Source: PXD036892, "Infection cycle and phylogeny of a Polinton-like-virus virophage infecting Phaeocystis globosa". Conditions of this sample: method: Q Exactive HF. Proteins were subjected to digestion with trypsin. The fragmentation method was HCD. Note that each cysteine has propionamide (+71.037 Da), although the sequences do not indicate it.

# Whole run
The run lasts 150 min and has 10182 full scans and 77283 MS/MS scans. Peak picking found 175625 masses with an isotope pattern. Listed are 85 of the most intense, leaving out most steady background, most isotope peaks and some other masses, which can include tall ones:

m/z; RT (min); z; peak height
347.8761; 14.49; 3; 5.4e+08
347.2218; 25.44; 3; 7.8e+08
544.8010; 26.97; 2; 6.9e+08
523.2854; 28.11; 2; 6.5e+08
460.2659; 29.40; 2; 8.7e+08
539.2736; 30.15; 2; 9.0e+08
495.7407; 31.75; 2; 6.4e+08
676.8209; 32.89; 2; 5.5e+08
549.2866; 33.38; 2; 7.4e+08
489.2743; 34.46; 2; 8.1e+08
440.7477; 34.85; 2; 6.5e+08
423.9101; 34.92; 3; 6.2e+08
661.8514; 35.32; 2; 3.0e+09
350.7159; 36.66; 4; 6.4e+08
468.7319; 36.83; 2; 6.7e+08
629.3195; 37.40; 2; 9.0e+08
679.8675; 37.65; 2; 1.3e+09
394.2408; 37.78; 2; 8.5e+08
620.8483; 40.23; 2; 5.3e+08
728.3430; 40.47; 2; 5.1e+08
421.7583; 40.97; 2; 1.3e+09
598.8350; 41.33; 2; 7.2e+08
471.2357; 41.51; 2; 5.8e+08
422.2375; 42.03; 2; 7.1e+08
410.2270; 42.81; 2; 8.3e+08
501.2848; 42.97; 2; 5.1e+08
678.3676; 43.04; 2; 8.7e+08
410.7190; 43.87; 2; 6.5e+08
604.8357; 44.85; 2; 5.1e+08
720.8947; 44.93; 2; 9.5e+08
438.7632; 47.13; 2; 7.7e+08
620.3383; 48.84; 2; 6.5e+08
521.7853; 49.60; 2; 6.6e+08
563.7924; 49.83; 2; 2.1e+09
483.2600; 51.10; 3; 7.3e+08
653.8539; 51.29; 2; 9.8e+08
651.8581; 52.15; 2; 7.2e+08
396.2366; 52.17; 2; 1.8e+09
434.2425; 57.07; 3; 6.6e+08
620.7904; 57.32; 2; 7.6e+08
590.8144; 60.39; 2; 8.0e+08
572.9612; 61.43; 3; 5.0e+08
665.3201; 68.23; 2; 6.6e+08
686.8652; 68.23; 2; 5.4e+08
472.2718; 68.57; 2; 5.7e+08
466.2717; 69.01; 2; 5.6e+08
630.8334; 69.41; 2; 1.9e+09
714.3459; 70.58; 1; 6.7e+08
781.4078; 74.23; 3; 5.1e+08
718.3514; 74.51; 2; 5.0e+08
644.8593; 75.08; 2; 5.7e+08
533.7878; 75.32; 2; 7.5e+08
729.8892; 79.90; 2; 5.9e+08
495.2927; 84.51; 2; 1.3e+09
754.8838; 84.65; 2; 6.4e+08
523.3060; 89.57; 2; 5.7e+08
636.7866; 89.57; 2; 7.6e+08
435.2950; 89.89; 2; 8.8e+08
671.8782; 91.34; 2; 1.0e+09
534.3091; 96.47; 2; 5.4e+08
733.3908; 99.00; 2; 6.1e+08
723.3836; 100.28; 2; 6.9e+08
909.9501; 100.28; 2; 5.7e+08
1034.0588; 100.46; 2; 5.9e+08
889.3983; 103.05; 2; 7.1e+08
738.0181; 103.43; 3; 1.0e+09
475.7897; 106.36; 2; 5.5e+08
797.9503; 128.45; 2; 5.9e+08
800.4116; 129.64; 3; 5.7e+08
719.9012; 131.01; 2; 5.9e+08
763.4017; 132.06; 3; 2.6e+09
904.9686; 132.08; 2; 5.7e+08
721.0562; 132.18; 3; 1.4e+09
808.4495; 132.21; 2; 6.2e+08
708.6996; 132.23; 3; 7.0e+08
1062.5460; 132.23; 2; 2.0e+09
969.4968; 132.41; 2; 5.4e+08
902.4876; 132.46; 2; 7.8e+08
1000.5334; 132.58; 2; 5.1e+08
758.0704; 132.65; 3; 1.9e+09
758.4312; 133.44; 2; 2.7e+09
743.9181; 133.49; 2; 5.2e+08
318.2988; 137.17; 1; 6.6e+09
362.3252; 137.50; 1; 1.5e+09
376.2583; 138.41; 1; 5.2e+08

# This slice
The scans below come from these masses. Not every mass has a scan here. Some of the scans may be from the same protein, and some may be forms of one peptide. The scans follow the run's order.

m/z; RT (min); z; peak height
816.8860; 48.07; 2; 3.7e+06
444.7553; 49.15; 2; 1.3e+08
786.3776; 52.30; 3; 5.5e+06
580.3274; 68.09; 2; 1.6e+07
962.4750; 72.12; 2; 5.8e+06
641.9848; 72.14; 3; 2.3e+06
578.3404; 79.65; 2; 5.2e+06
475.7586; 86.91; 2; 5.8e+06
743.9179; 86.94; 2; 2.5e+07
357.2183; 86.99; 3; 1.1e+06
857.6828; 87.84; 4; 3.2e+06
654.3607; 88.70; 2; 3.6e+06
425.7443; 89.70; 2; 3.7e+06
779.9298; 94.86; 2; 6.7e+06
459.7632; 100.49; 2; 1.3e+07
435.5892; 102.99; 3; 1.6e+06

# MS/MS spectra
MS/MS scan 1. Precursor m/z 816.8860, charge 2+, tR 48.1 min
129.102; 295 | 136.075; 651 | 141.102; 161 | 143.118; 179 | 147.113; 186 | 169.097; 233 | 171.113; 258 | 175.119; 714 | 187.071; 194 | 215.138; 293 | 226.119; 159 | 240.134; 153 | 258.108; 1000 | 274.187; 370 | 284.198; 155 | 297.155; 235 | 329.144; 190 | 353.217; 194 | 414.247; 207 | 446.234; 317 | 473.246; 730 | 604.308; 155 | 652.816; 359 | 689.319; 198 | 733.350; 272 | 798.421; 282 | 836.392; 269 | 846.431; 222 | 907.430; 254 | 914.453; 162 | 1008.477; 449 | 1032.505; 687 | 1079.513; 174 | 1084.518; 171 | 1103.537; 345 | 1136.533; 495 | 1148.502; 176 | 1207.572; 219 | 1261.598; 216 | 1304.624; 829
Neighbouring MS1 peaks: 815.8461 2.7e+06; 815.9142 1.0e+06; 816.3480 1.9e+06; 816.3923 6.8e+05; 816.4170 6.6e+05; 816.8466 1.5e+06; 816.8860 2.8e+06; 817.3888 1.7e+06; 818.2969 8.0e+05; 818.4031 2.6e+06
Assigned peaks: 175.119 (y(1) +R), 473.246 (y(5)), 689.319 (y(7) +TD), 836.392 (y(8) +F), 907.430 (y(9) +A), 1008.477 (y(10) +T), 1079.513 (y(11) +A), 1136.533 (y(12) +G), 1207.572 (y(13) +A), 1304.624 (y(14) +P), 652.816 (y(14)²⁺), 187.071 (b(2) +AD), 258.108 (b(3) +A), 329.144 (b(4) +A), 141.102 (int AP-CO), 169.097 (int AP), 226.119 (int PAG), 240.134 (int AAP), 297.155 (int APAG)
Rank 1: ADAAPAGATAFTDGPSGR (prob. 0.99)
Source protein: 4-coumarate--CoA ligase (PANT1444_LOCUS13011, A0A7S0ETL4, Phaeocystis antarctica)

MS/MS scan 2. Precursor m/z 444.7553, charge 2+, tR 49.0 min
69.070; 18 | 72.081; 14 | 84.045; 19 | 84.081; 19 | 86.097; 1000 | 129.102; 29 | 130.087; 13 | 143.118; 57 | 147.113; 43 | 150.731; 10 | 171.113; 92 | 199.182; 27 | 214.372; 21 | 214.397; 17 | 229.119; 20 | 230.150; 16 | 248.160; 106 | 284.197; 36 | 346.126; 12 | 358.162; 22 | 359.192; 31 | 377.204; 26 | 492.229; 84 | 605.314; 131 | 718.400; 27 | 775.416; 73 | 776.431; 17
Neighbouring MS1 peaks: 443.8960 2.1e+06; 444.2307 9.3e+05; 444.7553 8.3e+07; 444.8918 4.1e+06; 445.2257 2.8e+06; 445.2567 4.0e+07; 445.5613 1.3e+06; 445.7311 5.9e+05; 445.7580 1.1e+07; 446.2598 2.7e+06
Assigned peaks: 147.113 (y(1) +K), 248.160 (y(2) +T), 377.204 (y(3) +E), 718.400 (y(6) +VEL), 775.416 (y(7) +G), 171.113 (b(2) +LG), 129.102 (y(1)-H2O), 130.087 (y(1)-NH3), 230.150 (y(2)-H2O), 359.192 (y(3)-H2O), 143.118 (a(2)), 229.119 (int VE), 72.081 (immonium V), 84.045 (immonium E-H2O), 84.081 (immonium K-NH3), 86.097 (immonium L/I)
Rank 1: LGVELETK (prob. 0.85)
Source protein: Uncharacterized protein (PANT1444_LOCUS12103, A0A6T7S4T0, Phaeocystis antarctica)

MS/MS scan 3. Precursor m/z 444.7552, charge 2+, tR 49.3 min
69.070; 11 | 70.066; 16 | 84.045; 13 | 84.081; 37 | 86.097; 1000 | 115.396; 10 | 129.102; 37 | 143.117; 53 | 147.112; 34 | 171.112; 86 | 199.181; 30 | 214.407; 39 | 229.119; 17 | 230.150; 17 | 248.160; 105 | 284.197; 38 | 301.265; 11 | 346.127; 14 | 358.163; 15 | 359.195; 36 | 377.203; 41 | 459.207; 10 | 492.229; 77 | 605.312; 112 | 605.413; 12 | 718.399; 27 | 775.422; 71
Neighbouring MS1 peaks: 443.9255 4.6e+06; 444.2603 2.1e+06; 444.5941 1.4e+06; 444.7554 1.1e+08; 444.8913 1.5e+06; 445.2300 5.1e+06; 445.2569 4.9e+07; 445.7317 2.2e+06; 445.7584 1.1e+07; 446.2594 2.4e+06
The same precursor as scan 2 and at about the same time. Shared peaks include scan 2's b(2), y(1), y(2), y(3), y(6) and y(7).
Assigned peaks: 147.112 (y(1) +K), 248.160 (y(2) +T), 377.203 (y(3) +E), 718.399 (y(6) +VEL), 775.422 (y(7) +G), 171.112 (b(2) +LG), 129.102 (y(1)-H2O), 230.150 (y(2)-H2O), 359.195 (y(3)-H2O), 143.117 (a(2)), 229.119 (int VE), 84.045 (immonium E-H2O), 84.081 (immonium K-NH3), 86.097 (immonium L/I)
Rank 1: LGVELETK (prob. 0.85)
Source protein: Uncharacterized protein (PANT1444_LOCUS12103, A0A6T7S4T0, Phaeocystis antarctica)

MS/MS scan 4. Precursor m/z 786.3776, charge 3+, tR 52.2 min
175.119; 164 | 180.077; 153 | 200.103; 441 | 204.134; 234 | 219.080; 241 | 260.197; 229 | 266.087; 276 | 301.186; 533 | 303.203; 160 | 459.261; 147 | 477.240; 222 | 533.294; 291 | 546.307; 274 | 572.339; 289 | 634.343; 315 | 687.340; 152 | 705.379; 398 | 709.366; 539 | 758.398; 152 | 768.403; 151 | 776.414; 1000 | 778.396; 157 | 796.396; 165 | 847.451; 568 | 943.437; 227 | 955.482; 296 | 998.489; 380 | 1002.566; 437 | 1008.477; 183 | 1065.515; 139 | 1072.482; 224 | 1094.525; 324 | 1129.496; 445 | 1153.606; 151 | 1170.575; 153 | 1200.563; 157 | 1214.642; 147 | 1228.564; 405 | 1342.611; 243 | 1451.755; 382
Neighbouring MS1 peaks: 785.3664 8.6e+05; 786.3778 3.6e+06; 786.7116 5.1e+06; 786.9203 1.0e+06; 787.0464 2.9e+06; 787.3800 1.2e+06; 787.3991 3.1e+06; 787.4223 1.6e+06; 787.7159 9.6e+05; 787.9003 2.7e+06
Assigned peaks: no ion series assigned
Rank 1: not identified

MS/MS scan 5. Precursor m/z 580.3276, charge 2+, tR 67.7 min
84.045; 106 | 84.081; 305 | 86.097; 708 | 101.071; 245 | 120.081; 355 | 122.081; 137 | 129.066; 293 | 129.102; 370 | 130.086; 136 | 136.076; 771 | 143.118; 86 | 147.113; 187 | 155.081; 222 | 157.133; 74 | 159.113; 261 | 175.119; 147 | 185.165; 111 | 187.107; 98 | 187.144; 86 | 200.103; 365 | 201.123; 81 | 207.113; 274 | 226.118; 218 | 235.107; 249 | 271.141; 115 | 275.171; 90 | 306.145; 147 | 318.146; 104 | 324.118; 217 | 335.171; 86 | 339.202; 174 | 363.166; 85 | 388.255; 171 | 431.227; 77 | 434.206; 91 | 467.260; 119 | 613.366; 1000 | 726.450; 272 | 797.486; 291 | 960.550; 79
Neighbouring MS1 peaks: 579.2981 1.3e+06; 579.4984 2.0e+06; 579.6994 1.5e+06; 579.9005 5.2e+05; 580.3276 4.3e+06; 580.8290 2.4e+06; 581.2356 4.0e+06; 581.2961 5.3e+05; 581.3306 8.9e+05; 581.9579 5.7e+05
Assigned peaks: 147.113 (y(1) +K), 275.171 (y(2) +Q), 388.255 (y(3) +L), 613.366 (y(5) +PQ), 726.450 (y(6) +L), 797.486 (y(7) +A), 960.550 (y(8) +Y), 129.066 (b(2) +GA), 200.103 (b(3) +A), 363.166 (b(4) +Y), 434.206 (b(5) +A), 129.102 (y(1)-H2O), 130.086 (y(1)-NH3), 101.071 (a(2)), 335.171 (a(4)), 207.113 (int AY-CO), 226.118 (int PQ), 235.107 (int AY), 306.145 (int AAY), 339.202 (int LPQ), 467.260 (int PQLQ), 84.045 (immonium Q-NH3), 84.081 (immonium K-NH3), 86.097 (immonium L/I), 136.076 (immonium Y)
Rank 1: GAAYALPQLQK (prob. 0.99)
Source protein: Uroporphyrinogen decarboxylase (PANT1444_LOCUS8343, A0A7S0HFN3, Phaeocystis antarctica)

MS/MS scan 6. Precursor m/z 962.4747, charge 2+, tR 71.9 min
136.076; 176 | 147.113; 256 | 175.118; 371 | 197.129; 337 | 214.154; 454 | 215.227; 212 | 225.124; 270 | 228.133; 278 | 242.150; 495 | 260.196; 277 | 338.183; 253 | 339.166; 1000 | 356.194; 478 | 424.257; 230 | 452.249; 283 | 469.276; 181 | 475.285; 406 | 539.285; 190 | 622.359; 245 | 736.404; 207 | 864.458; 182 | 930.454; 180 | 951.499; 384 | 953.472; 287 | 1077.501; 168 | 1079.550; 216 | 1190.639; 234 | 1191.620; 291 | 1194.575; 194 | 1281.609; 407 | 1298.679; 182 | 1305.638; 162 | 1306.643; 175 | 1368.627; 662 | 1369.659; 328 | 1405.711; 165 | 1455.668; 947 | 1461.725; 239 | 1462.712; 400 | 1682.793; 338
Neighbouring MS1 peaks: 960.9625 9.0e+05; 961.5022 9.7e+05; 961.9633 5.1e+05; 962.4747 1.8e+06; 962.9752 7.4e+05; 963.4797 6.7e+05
Assigned peaks: 147.113 (y(1) +K), 260.196 (y(2) +L), 475.285 (y(4) +SQ), 622.359 (y(5) +F), 736.404 (y(6) +N), 864.458 (y(7) +Q), 951.499 (y(8) +S), 1079.550 (y(9) +Q), 1194.575 (y(10) +D), 1281.609 (y(11) +S), 1368.627 (y(12) +S), 1455.668 (y(13) +S), 1682.793 (y(15) +NL), 242.150 (b(2) +QL), 356.194 (b(3) +N), 469.276 (b(4) +L), 225.124 (b(2)-NH3), 338.183 (b(3)-H2O), 339.166 (b(3)-NH3), 452.249 (b(4)-NH3), 539.285 (b(5)-NH3), 214.154 (a(2)), 953.472 (precursor-H2O²⁺), 228.133 (int LN)
Rank 1: QLNLSSSDQSQNFSQLK (prob. 0.99)
Source protein: Protein translocase subunit SecY (secY, A0A891ZP94, Phaeocystis globosa)

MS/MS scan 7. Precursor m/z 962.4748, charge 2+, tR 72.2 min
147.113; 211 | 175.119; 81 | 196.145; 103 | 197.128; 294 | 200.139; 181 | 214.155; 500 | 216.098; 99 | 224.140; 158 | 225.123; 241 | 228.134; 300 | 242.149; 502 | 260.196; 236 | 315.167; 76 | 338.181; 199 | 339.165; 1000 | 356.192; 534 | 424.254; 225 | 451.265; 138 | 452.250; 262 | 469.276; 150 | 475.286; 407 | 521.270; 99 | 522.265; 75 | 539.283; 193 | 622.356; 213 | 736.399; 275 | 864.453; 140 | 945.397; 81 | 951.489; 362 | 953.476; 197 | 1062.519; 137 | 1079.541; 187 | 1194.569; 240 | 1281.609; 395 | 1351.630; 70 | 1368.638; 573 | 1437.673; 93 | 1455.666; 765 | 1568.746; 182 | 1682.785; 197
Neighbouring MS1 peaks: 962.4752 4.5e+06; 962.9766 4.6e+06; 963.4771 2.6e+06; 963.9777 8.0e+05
Same precursor as scan 6 and at about the same time. The peaks in common include that scan's y(7), y(8), y(9), y(10), y(11), y(12), y(13) and y(15).
Assigned peaks: 147.113 (y(1) +K), 260.196 (y(2) +L), 475.286 (y(4) +SQ), 622.356 (y(5) +F), 736.399 (y(6) +N), 864.453 (y(7) +Q), 951.489 (y(8) +S), 1079.541 (y(9) +Q), 1194.569 (y(10) +D), 1281.609 (y(11) +S), 1368.638 (y(12) +S), 1455.666 (y(13) +S), 1568.746 (y(14) +L), 1682.785 (y(15) +N), 242.149 (b(2) +QL), 356.192 (b(3) +N), 469.276 (b(4) +L), 1062.519 (y(9)-NH3), 1437.673 (y(13)-H2O), 224.140 (b(2)-H2O), 225.123 (b(2)-NH3), 338.181 (b(3)-H2O), 339.165 (b(3)-NH3), 451.265 (b(4)-H2O), 452.250 (b(4)-NH3), 539.283 (b(5)-NH3), 214.155 (a(2)), 953.476 (precursor-H2O²⁺), 200.139 (int LN-CO), 216.098 (int QS), 228.134 (int LN), 315.167 (int NLS)
Rank 1: QLNLSSSDQSQNFSQLK (prob. 0.99)
Source protein: Protein translocase subunit SecY (secY, A0A891ZP94, Phaeocystis globosa)

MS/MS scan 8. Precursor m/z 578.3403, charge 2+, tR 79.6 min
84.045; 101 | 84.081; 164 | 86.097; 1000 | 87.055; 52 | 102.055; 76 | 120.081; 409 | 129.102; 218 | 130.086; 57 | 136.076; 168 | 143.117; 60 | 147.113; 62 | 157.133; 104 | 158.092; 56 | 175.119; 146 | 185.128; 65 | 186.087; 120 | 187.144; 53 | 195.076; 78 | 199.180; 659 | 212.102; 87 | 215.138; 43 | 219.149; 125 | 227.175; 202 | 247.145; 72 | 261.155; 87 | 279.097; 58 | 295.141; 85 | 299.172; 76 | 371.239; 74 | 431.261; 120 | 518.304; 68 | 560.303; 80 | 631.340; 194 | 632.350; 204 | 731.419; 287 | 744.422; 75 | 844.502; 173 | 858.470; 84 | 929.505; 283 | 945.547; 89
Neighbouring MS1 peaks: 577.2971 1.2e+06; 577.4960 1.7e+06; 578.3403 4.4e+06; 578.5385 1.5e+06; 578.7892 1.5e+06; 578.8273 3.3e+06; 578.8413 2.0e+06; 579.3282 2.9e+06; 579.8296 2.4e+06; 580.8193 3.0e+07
Assigned peaks: 147.113 (y(1) +K), 261.155 (y(3) +GG), 431.261 (y(5) +GL), 560.303 (y(6) +E), 631.340 (y(7) +A), 744.422 (y(8) +L), 858.470 (y(9) +N), 929.505 (y(10) +A), 227.175 (b(2) +LI), 129.102 (y(1)-H2O), 130.086 (y(1)-NH3), 199.180 (a(2)), 157.133 (int IA-CO), 158.092 (int AN-CO), 185.128 (int IA), 186.087 (int AN), 299.172 (int IAN), 84.045 (immonium E-H2O), 84.081 (immonium K-NH3), 86.097 (immonium L/I), 87.055 (immonium N), 102.055 (immonium E)
Rank 1: LIANLAEGLGGK (prob. 0.99)
Source protein: Uroporphyrinogen decarboxylase (PANT1444_LOCUS8343, A0A7S0HFN3, Phaeocystis antarctica)

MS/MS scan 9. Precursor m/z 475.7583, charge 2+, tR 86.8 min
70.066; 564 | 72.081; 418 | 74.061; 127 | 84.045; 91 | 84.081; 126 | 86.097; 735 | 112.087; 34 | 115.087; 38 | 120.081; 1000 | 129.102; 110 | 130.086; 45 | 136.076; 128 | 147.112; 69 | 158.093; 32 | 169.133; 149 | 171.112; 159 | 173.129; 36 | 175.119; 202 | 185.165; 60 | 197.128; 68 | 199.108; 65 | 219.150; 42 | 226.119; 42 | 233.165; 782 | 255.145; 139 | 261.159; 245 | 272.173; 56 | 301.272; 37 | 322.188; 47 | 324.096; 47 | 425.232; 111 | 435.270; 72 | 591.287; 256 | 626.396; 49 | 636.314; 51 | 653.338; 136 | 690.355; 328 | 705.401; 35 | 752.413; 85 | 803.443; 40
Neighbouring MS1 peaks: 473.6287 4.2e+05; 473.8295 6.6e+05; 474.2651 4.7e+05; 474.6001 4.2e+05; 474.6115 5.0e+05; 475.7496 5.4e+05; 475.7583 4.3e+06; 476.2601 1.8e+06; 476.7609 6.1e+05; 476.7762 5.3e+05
Assigned peaks: 175.119 (y(1) +R), 322.188 (y(2) +F), 435.270 (y(3) +L), 653.338 (y(4) +W(diox)), 752.413 (y(5) +V), 425.232 (y(6)²⁺ +P), 199.108 (b(2) +TP), 158.093 (y(1)-NH3), 636.314 (y(4)-NH3), 74.061 (a(1)), 171.112 (a(2)), 169.133 (int PV-CO), 197.128 (int PV), 233.165 (int LF-CO), 261.159 (int LF), 70.066 (immonium P), 72.081 (immonium V), 86.097 (immonium L/I), 112.087 (immonium R-NH3), 120.081 (immonium F)
Rank 1: TPVW(diox)LFR (prob. 0.75)
Source protein: Uroporphyrinogen decarboxylase (PANT1444_LOCUS8343, A0A7S0HFN3, Phaeocystis antarctica), if the peptide is right

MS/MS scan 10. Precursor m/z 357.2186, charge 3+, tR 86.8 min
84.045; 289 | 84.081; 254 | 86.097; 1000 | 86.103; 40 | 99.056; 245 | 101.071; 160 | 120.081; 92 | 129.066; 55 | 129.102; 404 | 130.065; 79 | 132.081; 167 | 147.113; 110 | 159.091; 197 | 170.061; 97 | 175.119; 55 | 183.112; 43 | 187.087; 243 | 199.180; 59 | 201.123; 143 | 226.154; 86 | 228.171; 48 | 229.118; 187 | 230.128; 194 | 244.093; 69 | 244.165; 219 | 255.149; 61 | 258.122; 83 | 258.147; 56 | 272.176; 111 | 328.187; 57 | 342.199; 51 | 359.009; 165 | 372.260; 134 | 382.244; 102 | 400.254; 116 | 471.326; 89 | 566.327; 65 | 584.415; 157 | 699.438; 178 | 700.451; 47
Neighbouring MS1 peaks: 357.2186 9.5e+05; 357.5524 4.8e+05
Assigned peaks: 147.113 (y(1) +K), 244.165 (y(2) +P), 372.260 (y(3) +K), 471.326 (y(4) +V), 584.415 (y(5) +L), 699.438 (y(6) +D), 258.122 (b(2) +AW), 129.102 (y(1)-H2O), 226.154 (y(2)-H2O), 230.128 (a(2)), 328.187 (int DLV), 342.199 (int LDL), 84.081 (immonium K-NH3), 86.097 (immonium L/I), 159.091 (immonium W)
Rank 1: AWLDLVKPK (prob. 0.99)
Source protein: Uncharacterized protein (PANT1444_LOCUS4905, A0A7S0HB95, Phaeocystis antarctica)

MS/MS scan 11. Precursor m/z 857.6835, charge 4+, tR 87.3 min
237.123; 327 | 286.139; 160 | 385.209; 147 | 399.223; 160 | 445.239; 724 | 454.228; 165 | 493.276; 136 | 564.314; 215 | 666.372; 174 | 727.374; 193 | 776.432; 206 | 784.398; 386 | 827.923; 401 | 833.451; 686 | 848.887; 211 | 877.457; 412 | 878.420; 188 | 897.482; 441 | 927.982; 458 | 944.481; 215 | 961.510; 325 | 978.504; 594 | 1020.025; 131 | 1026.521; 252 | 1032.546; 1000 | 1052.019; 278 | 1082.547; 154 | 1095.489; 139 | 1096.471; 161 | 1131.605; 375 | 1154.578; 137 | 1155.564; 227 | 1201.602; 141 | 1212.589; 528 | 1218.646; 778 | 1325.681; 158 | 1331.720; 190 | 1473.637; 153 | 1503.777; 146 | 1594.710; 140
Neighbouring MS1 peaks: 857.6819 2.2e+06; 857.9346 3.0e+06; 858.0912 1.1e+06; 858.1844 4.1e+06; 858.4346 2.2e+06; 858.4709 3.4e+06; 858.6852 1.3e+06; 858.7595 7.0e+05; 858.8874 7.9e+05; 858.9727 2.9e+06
Assigned peaks: no ion series assigned
Rank 1: no confident match
Seems to contain ions of: LVDGLSVAQGPNYALAK (2+), giving 385.209 (b(4)), 776.432 (y(7)), 833.451 (y(8)), 961.510 (y(9)), 1032.546 (y(10)), 1218.646 (y(12)), 1503.777 (y(15))

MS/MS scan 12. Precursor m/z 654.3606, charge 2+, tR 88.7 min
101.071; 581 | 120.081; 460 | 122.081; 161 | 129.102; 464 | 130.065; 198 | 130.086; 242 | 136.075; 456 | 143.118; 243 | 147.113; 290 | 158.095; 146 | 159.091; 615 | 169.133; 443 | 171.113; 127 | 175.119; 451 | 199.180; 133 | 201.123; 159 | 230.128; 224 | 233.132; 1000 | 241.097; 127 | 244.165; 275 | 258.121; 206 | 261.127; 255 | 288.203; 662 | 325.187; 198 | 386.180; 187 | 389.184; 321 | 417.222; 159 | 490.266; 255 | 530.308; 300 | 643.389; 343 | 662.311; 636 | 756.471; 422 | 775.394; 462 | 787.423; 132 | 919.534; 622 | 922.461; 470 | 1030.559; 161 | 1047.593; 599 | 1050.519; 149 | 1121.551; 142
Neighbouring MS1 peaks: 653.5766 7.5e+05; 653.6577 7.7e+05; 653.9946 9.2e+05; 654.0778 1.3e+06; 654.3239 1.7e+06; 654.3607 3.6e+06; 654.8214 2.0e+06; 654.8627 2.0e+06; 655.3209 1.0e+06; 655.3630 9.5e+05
Assigned peaks: 175.119 (y(1) +R), 417.222 (y(3) +QN), 530.308 (y(4) +L), 643.389 (y(5) +L), 756.471 (y(6) +L), 919.534 (y(7) +Y), 1047.593 (y(8) +Q), 261.127 (b(2) +M(ox)I), 389.184 (b(3) +Q), 158.095 (y(1)-NH3), 1030.559 (y(8)-NH3), 325.187 (b(3)-CH4SO), 233.132 (a(2)), 101.071 (immonium Q), 136.075 (immonium Y)
Rank 1: M(ox)IQYLLLQNR (prob. 0.99)
Source protein: AP complex subunit sigma (PANT1444_LOCUS5060, A0A7S0HHC7, Phaeocystis antarctica)

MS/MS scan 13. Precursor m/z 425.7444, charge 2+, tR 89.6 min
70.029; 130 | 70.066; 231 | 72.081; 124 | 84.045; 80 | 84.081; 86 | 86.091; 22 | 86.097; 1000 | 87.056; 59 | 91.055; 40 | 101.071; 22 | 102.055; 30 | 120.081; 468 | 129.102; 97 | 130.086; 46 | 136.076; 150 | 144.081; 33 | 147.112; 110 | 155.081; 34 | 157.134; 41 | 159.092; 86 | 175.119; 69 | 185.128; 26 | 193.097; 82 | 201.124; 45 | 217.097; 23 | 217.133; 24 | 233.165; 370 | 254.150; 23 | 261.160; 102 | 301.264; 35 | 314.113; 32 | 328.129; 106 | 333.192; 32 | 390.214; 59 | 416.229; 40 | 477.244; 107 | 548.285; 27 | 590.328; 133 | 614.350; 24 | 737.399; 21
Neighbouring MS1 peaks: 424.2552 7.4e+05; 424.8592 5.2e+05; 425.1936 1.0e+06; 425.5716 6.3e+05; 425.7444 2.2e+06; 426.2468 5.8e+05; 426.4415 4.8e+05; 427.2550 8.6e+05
Assigned peaks: 147.112 (y(1) +K), 333.192 (y(2) +W), 390.214 (y(3) +G), 477.244 (y(4) +S), 590.328 (y(5) +L), 737.399 (y(6) +F), 261.160 (b(2) +LF), 129.102 (y(1)-H2O), 130.086 (y(1)-NH3), 233.165 (a(2)), 201.124 (int LS), 84.081 (immonium K-NH3), 86.097 (immonium L/I), 120.081 (immonium F), 159.092 (immonium W)
Rank 1: LFLSGWK (prob. 0.99)
Source protein: Glucosamine/galactosamine-6-phosphate isomerase domain-containing protein (PANT1444_LOCUS9616, A0A7S0ELH2, Phaeocystis antarctica)

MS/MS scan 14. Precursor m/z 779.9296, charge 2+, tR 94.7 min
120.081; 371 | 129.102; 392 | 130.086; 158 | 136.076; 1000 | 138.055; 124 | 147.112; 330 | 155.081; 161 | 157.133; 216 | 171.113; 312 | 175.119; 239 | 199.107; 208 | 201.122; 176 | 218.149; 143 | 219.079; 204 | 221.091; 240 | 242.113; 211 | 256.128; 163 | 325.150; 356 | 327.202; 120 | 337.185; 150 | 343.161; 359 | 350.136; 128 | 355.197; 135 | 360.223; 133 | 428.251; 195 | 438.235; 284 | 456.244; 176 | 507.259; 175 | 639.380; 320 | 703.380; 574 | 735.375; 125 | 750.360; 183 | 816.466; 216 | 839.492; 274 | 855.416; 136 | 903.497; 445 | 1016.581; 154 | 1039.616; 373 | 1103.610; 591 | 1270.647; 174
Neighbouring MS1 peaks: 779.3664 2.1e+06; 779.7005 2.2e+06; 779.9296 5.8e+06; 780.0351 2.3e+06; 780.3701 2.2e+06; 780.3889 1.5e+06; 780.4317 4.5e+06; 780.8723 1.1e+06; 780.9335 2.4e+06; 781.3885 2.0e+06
Assigned peaks: 147.112 (y(1) +K), 218.149 (y(2) +A), 360.223 (y(4) +AA), 507.259 (y(5) +M(ox)), 703.380 (y(7) +PV), 816.466 (y(8) +L), 903.497 (y(9) +S), 1016.581 (y(10) +L), 1103.610 (y(11) +S), 199.107 (b(2) +TP), 256.128 (b(3) +G), 343.161 (b(4) +S), 456.244 (b(5) +I), 129.102 (y(1)-H2O), 130.086 (y(1)-NH3), 201.122 (y(2)-NH3), 639.380 (y(7)-CH4SO), 839.492 (y(9)-CH4SO), 1039.616 (y(11)-CH4SO), 325.150 (b(4)-H2O), 438.235 (b(5)-H2O), 171.113 (a(2)), 428.251 (a(5)), 155.081 (int PG), 219.079 (int M(ox)A), 242.113 (int PGS), 355.197 (int PGSI)
Rank 1: TPGSISLSLPVM(ox)AAAK (prob. 0.99)
Source protein: Glucosamine/galactosamine-6-phosphate isomerase domain-containing protein (PANT1444_LOCUS9616, A0A7S0ELH2, Phaeocystis antarctica)

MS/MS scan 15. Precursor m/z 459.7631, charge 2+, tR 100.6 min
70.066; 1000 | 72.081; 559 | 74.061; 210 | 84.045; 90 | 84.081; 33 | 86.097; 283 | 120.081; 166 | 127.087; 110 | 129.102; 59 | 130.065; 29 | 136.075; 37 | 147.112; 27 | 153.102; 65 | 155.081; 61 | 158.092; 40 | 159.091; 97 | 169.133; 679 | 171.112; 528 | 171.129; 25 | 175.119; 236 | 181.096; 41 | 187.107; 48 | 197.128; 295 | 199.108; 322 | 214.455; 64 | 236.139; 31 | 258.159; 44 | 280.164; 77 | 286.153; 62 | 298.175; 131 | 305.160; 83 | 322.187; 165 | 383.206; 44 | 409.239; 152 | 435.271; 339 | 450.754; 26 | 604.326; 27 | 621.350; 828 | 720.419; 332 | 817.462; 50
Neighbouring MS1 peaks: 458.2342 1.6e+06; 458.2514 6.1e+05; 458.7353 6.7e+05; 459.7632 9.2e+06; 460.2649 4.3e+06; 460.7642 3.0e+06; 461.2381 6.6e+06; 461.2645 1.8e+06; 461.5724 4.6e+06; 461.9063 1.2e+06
Assigned peaks: 175.119 (y(1) +R), 322.187 (y(2) +F), 435.271 (y(3) +L), 621.350 (y(4) +W), 720.419 (y(5) +V), 817.462 (y(6) +P), 409.239 (y(6)²⁺), 199.108 (b(2) +TP), 298.175 (b(3) +V), 158.092 (y(1)-NH3), 305.160 (y(2)-NH3), 604.326 (y(4)-NH3), 181.096 (b(2)-H2O), 280.164 (b(3)-H2O), 74.061 (a(1)), 171.112 (a(2)), 450.754 (precursor-H2O²⁺), 169.133 (int PV-CO), 197.128 (int PV), 258.159 (int VW-CO), 286.153 (int VW), 383.206 (int PVW), 70.066 (immonium P), 72.081 (immonium V), 86.097 (immonium L/I), 120.081 (immonium F), 159.091 (immonium W)
Rank 1: TPVWLFR (prob. 0.99)
Source protein: Uroporphyrinogen decarboxylase (PANT1444_LOCUS8343, A0A7S0HFN3, Phaeocystis antarctica)

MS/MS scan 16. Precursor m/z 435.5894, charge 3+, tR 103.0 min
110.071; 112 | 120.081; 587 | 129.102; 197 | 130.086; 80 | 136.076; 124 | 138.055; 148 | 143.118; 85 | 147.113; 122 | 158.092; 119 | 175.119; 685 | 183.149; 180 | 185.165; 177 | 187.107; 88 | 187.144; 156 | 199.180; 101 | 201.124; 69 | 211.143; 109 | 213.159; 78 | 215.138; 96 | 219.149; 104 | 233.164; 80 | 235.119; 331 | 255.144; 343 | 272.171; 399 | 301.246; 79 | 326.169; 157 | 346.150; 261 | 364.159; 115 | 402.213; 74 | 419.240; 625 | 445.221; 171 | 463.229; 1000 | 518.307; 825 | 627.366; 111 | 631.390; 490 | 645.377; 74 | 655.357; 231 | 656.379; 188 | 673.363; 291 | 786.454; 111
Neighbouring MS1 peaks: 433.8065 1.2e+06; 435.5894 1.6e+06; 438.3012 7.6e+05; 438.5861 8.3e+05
Assigned peaks: 175.119 (y(1) +R), 272.171 (y(2) +P), 419.240 (y(3) +F), 518.307 (y(4) +V), 631.390 (y(5) +L), 235.119 (b(2) +HP), 364.159 (b(3) +E), 463.229 (b(4) +V), 673.363 (b(6) +PL), 786.454 (b(7) +L), 158.092 (y(1)-NH3), 255.144 (y(2)-NH3), 402.213 (y(3)-NH3), 346.150 (b(3)-H2O), 445.221 (b(4)-H2O), 655.357 (b(6)-H2O), 183.149 (int PL-CO), 185.165 (int LV-CO), 211.143 (int PL), 213.159 (int LV), 326.169 (int PEV), 110.071 (immonium H), 120.081 (immonium F)
Rank 1: HPEVPLLVFPR picked at isotope +1 (prob. 0.99)
Source protein: Uroporphyrinogen decarboxylase (PANT1444_LOCUS8343, A0A7S0HFN3, Phaeocystis antarctica)

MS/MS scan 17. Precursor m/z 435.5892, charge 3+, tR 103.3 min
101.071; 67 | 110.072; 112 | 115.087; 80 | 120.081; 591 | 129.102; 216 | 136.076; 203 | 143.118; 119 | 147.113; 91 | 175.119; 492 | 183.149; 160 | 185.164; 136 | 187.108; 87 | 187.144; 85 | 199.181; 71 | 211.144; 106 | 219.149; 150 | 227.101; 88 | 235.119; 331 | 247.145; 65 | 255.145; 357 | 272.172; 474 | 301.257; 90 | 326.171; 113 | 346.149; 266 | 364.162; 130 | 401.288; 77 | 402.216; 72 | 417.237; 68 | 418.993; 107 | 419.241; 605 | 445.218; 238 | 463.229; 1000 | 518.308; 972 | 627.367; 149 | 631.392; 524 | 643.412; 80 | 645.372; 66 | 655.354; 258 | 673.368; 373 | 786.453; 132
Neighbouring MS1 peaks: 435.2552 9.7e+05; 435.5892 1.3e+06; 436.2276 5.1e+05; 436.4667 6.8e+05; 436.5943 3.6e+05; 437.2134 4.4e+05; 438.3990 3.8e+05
Assigned peaks: 175.119 (y(1) +R), 272.172 (y(2) +P), 419.241 (y(3) +F), 518.308 (y(4) +V), 631.392 (y(5) +L), 235.119 (b(2) +HP), 364.162 (b(3) +E), 463.229 (b(4) +V), 673.368 (b(6) +PL), 786.453 (b(7) +L), 255.145 (y(2)-NH3), 402.216 (y(3)-NH3), 346.149 (b(3)-H2O), 445.218 (b(4)-H2O), 655.354 (b(6)-H2O), 645.372 (a(6)), 183.149 (int PL-CO), 211.144 (int PL), 219.149 (int VF-CO), 227.101 (int PE), 247.145 (int VF), 326.171 (int PEV), 110.072 (immonium H), 120.081 (immonium F)
Rank 1: HPEVPLLVFPR picked at isotope +1 (prob. 0.99)
Source protein: Uroporphyrinogen decarboxylase (PANT1444_LOCUS8343, A0A7S0HFN3, Phaeocystis antarctica)

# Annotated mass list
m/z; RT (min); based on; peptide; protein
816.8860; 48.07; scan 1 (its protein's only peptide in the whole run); ADAAPAGATAFTDGPSGR; 4-coumarate--CoA ligase (A0A7S0ETL4) (rests on one peptide)
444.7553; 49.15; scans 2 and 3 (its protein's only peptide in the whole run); LGVELETK; Uncharacterized protein (A0A6T7S4T0) (rests on one peptide)
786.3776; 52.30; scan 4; unassigned; -
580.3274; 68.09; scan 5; GAAYALPQLQK; Uroporphyrinogen decarboxylase (A0A7S0HFN3)
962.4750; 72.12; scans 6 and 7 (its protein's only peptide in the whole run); QLNLSSSDQSQNFSQLK; secY (rests on one peptide)
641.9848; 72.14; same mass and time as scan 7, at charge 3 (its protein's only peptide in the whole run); QLNLSSSDQSQNFSQLK; secY (rests on one peptide)
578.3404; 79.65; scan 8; LIANLAEGLGGK; Uroporphyrinogen decarboxylase (A0A7S0HFN3)
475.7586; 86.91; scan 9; TPVW(diox)LFR (uncertain); Uroporphyrinogen decarboxylase (A0A7S0HFN3), if the peptide is right
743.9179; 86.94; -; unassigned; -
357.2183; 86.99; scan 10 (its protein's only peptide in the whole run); AWLDLVKPK; Uncharacterized protein (A0A7S0HB95) (rests on one peptide)
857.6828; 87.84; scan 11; unassigned; -
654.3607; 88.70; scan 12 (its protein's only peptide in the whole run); M(ox)IQYLLLQNR; AP complex subunit sigma (A0A7S0HHC7) (rests on one peptide)
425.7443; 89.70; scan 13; LFLSGWK; Glucosamine/galactosamine-6-phosphate isomerase domain-containing protein (A0A7S0ELH2)
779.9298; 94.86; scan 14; TPGSISLSLPVM(ox)AAAK; Glucosamine/galactosamine-6-phosphate isomerase domain-containing protein (A0A7S0ELH2)
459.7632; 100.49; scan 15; TPVWLFR; Uroporphyrinogen decarboxylase (A0A7S0HFN3)
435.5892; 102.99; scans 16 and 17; HPEVPLLVFPR picked at isotope +1; Uroporphyrinogen decarboxylase (A0A7S0HFN3)

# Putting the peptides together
- Scans 5, 8, 15, 16 and 17: 4 peptides of Uroporphyrinogen decarboxylase (PANT1444_LOCUS8343, A0A7S0HFN3, Phaeocystis antarctica). These scans cover residues 66-72, 292-313 and 372-383 of its 431 residues. Scan 9 may belong here too.
- Scans 13 and 14: 2 peptides of Glucosamine/galactosamine-6-phosphate isomerase domain-containing protein (PANT1444_LOCUS9616, A0A7S0ELH2, Phaeocystis antarctica). These scans cover residues 128-134 and 213-228 of its 288 residues.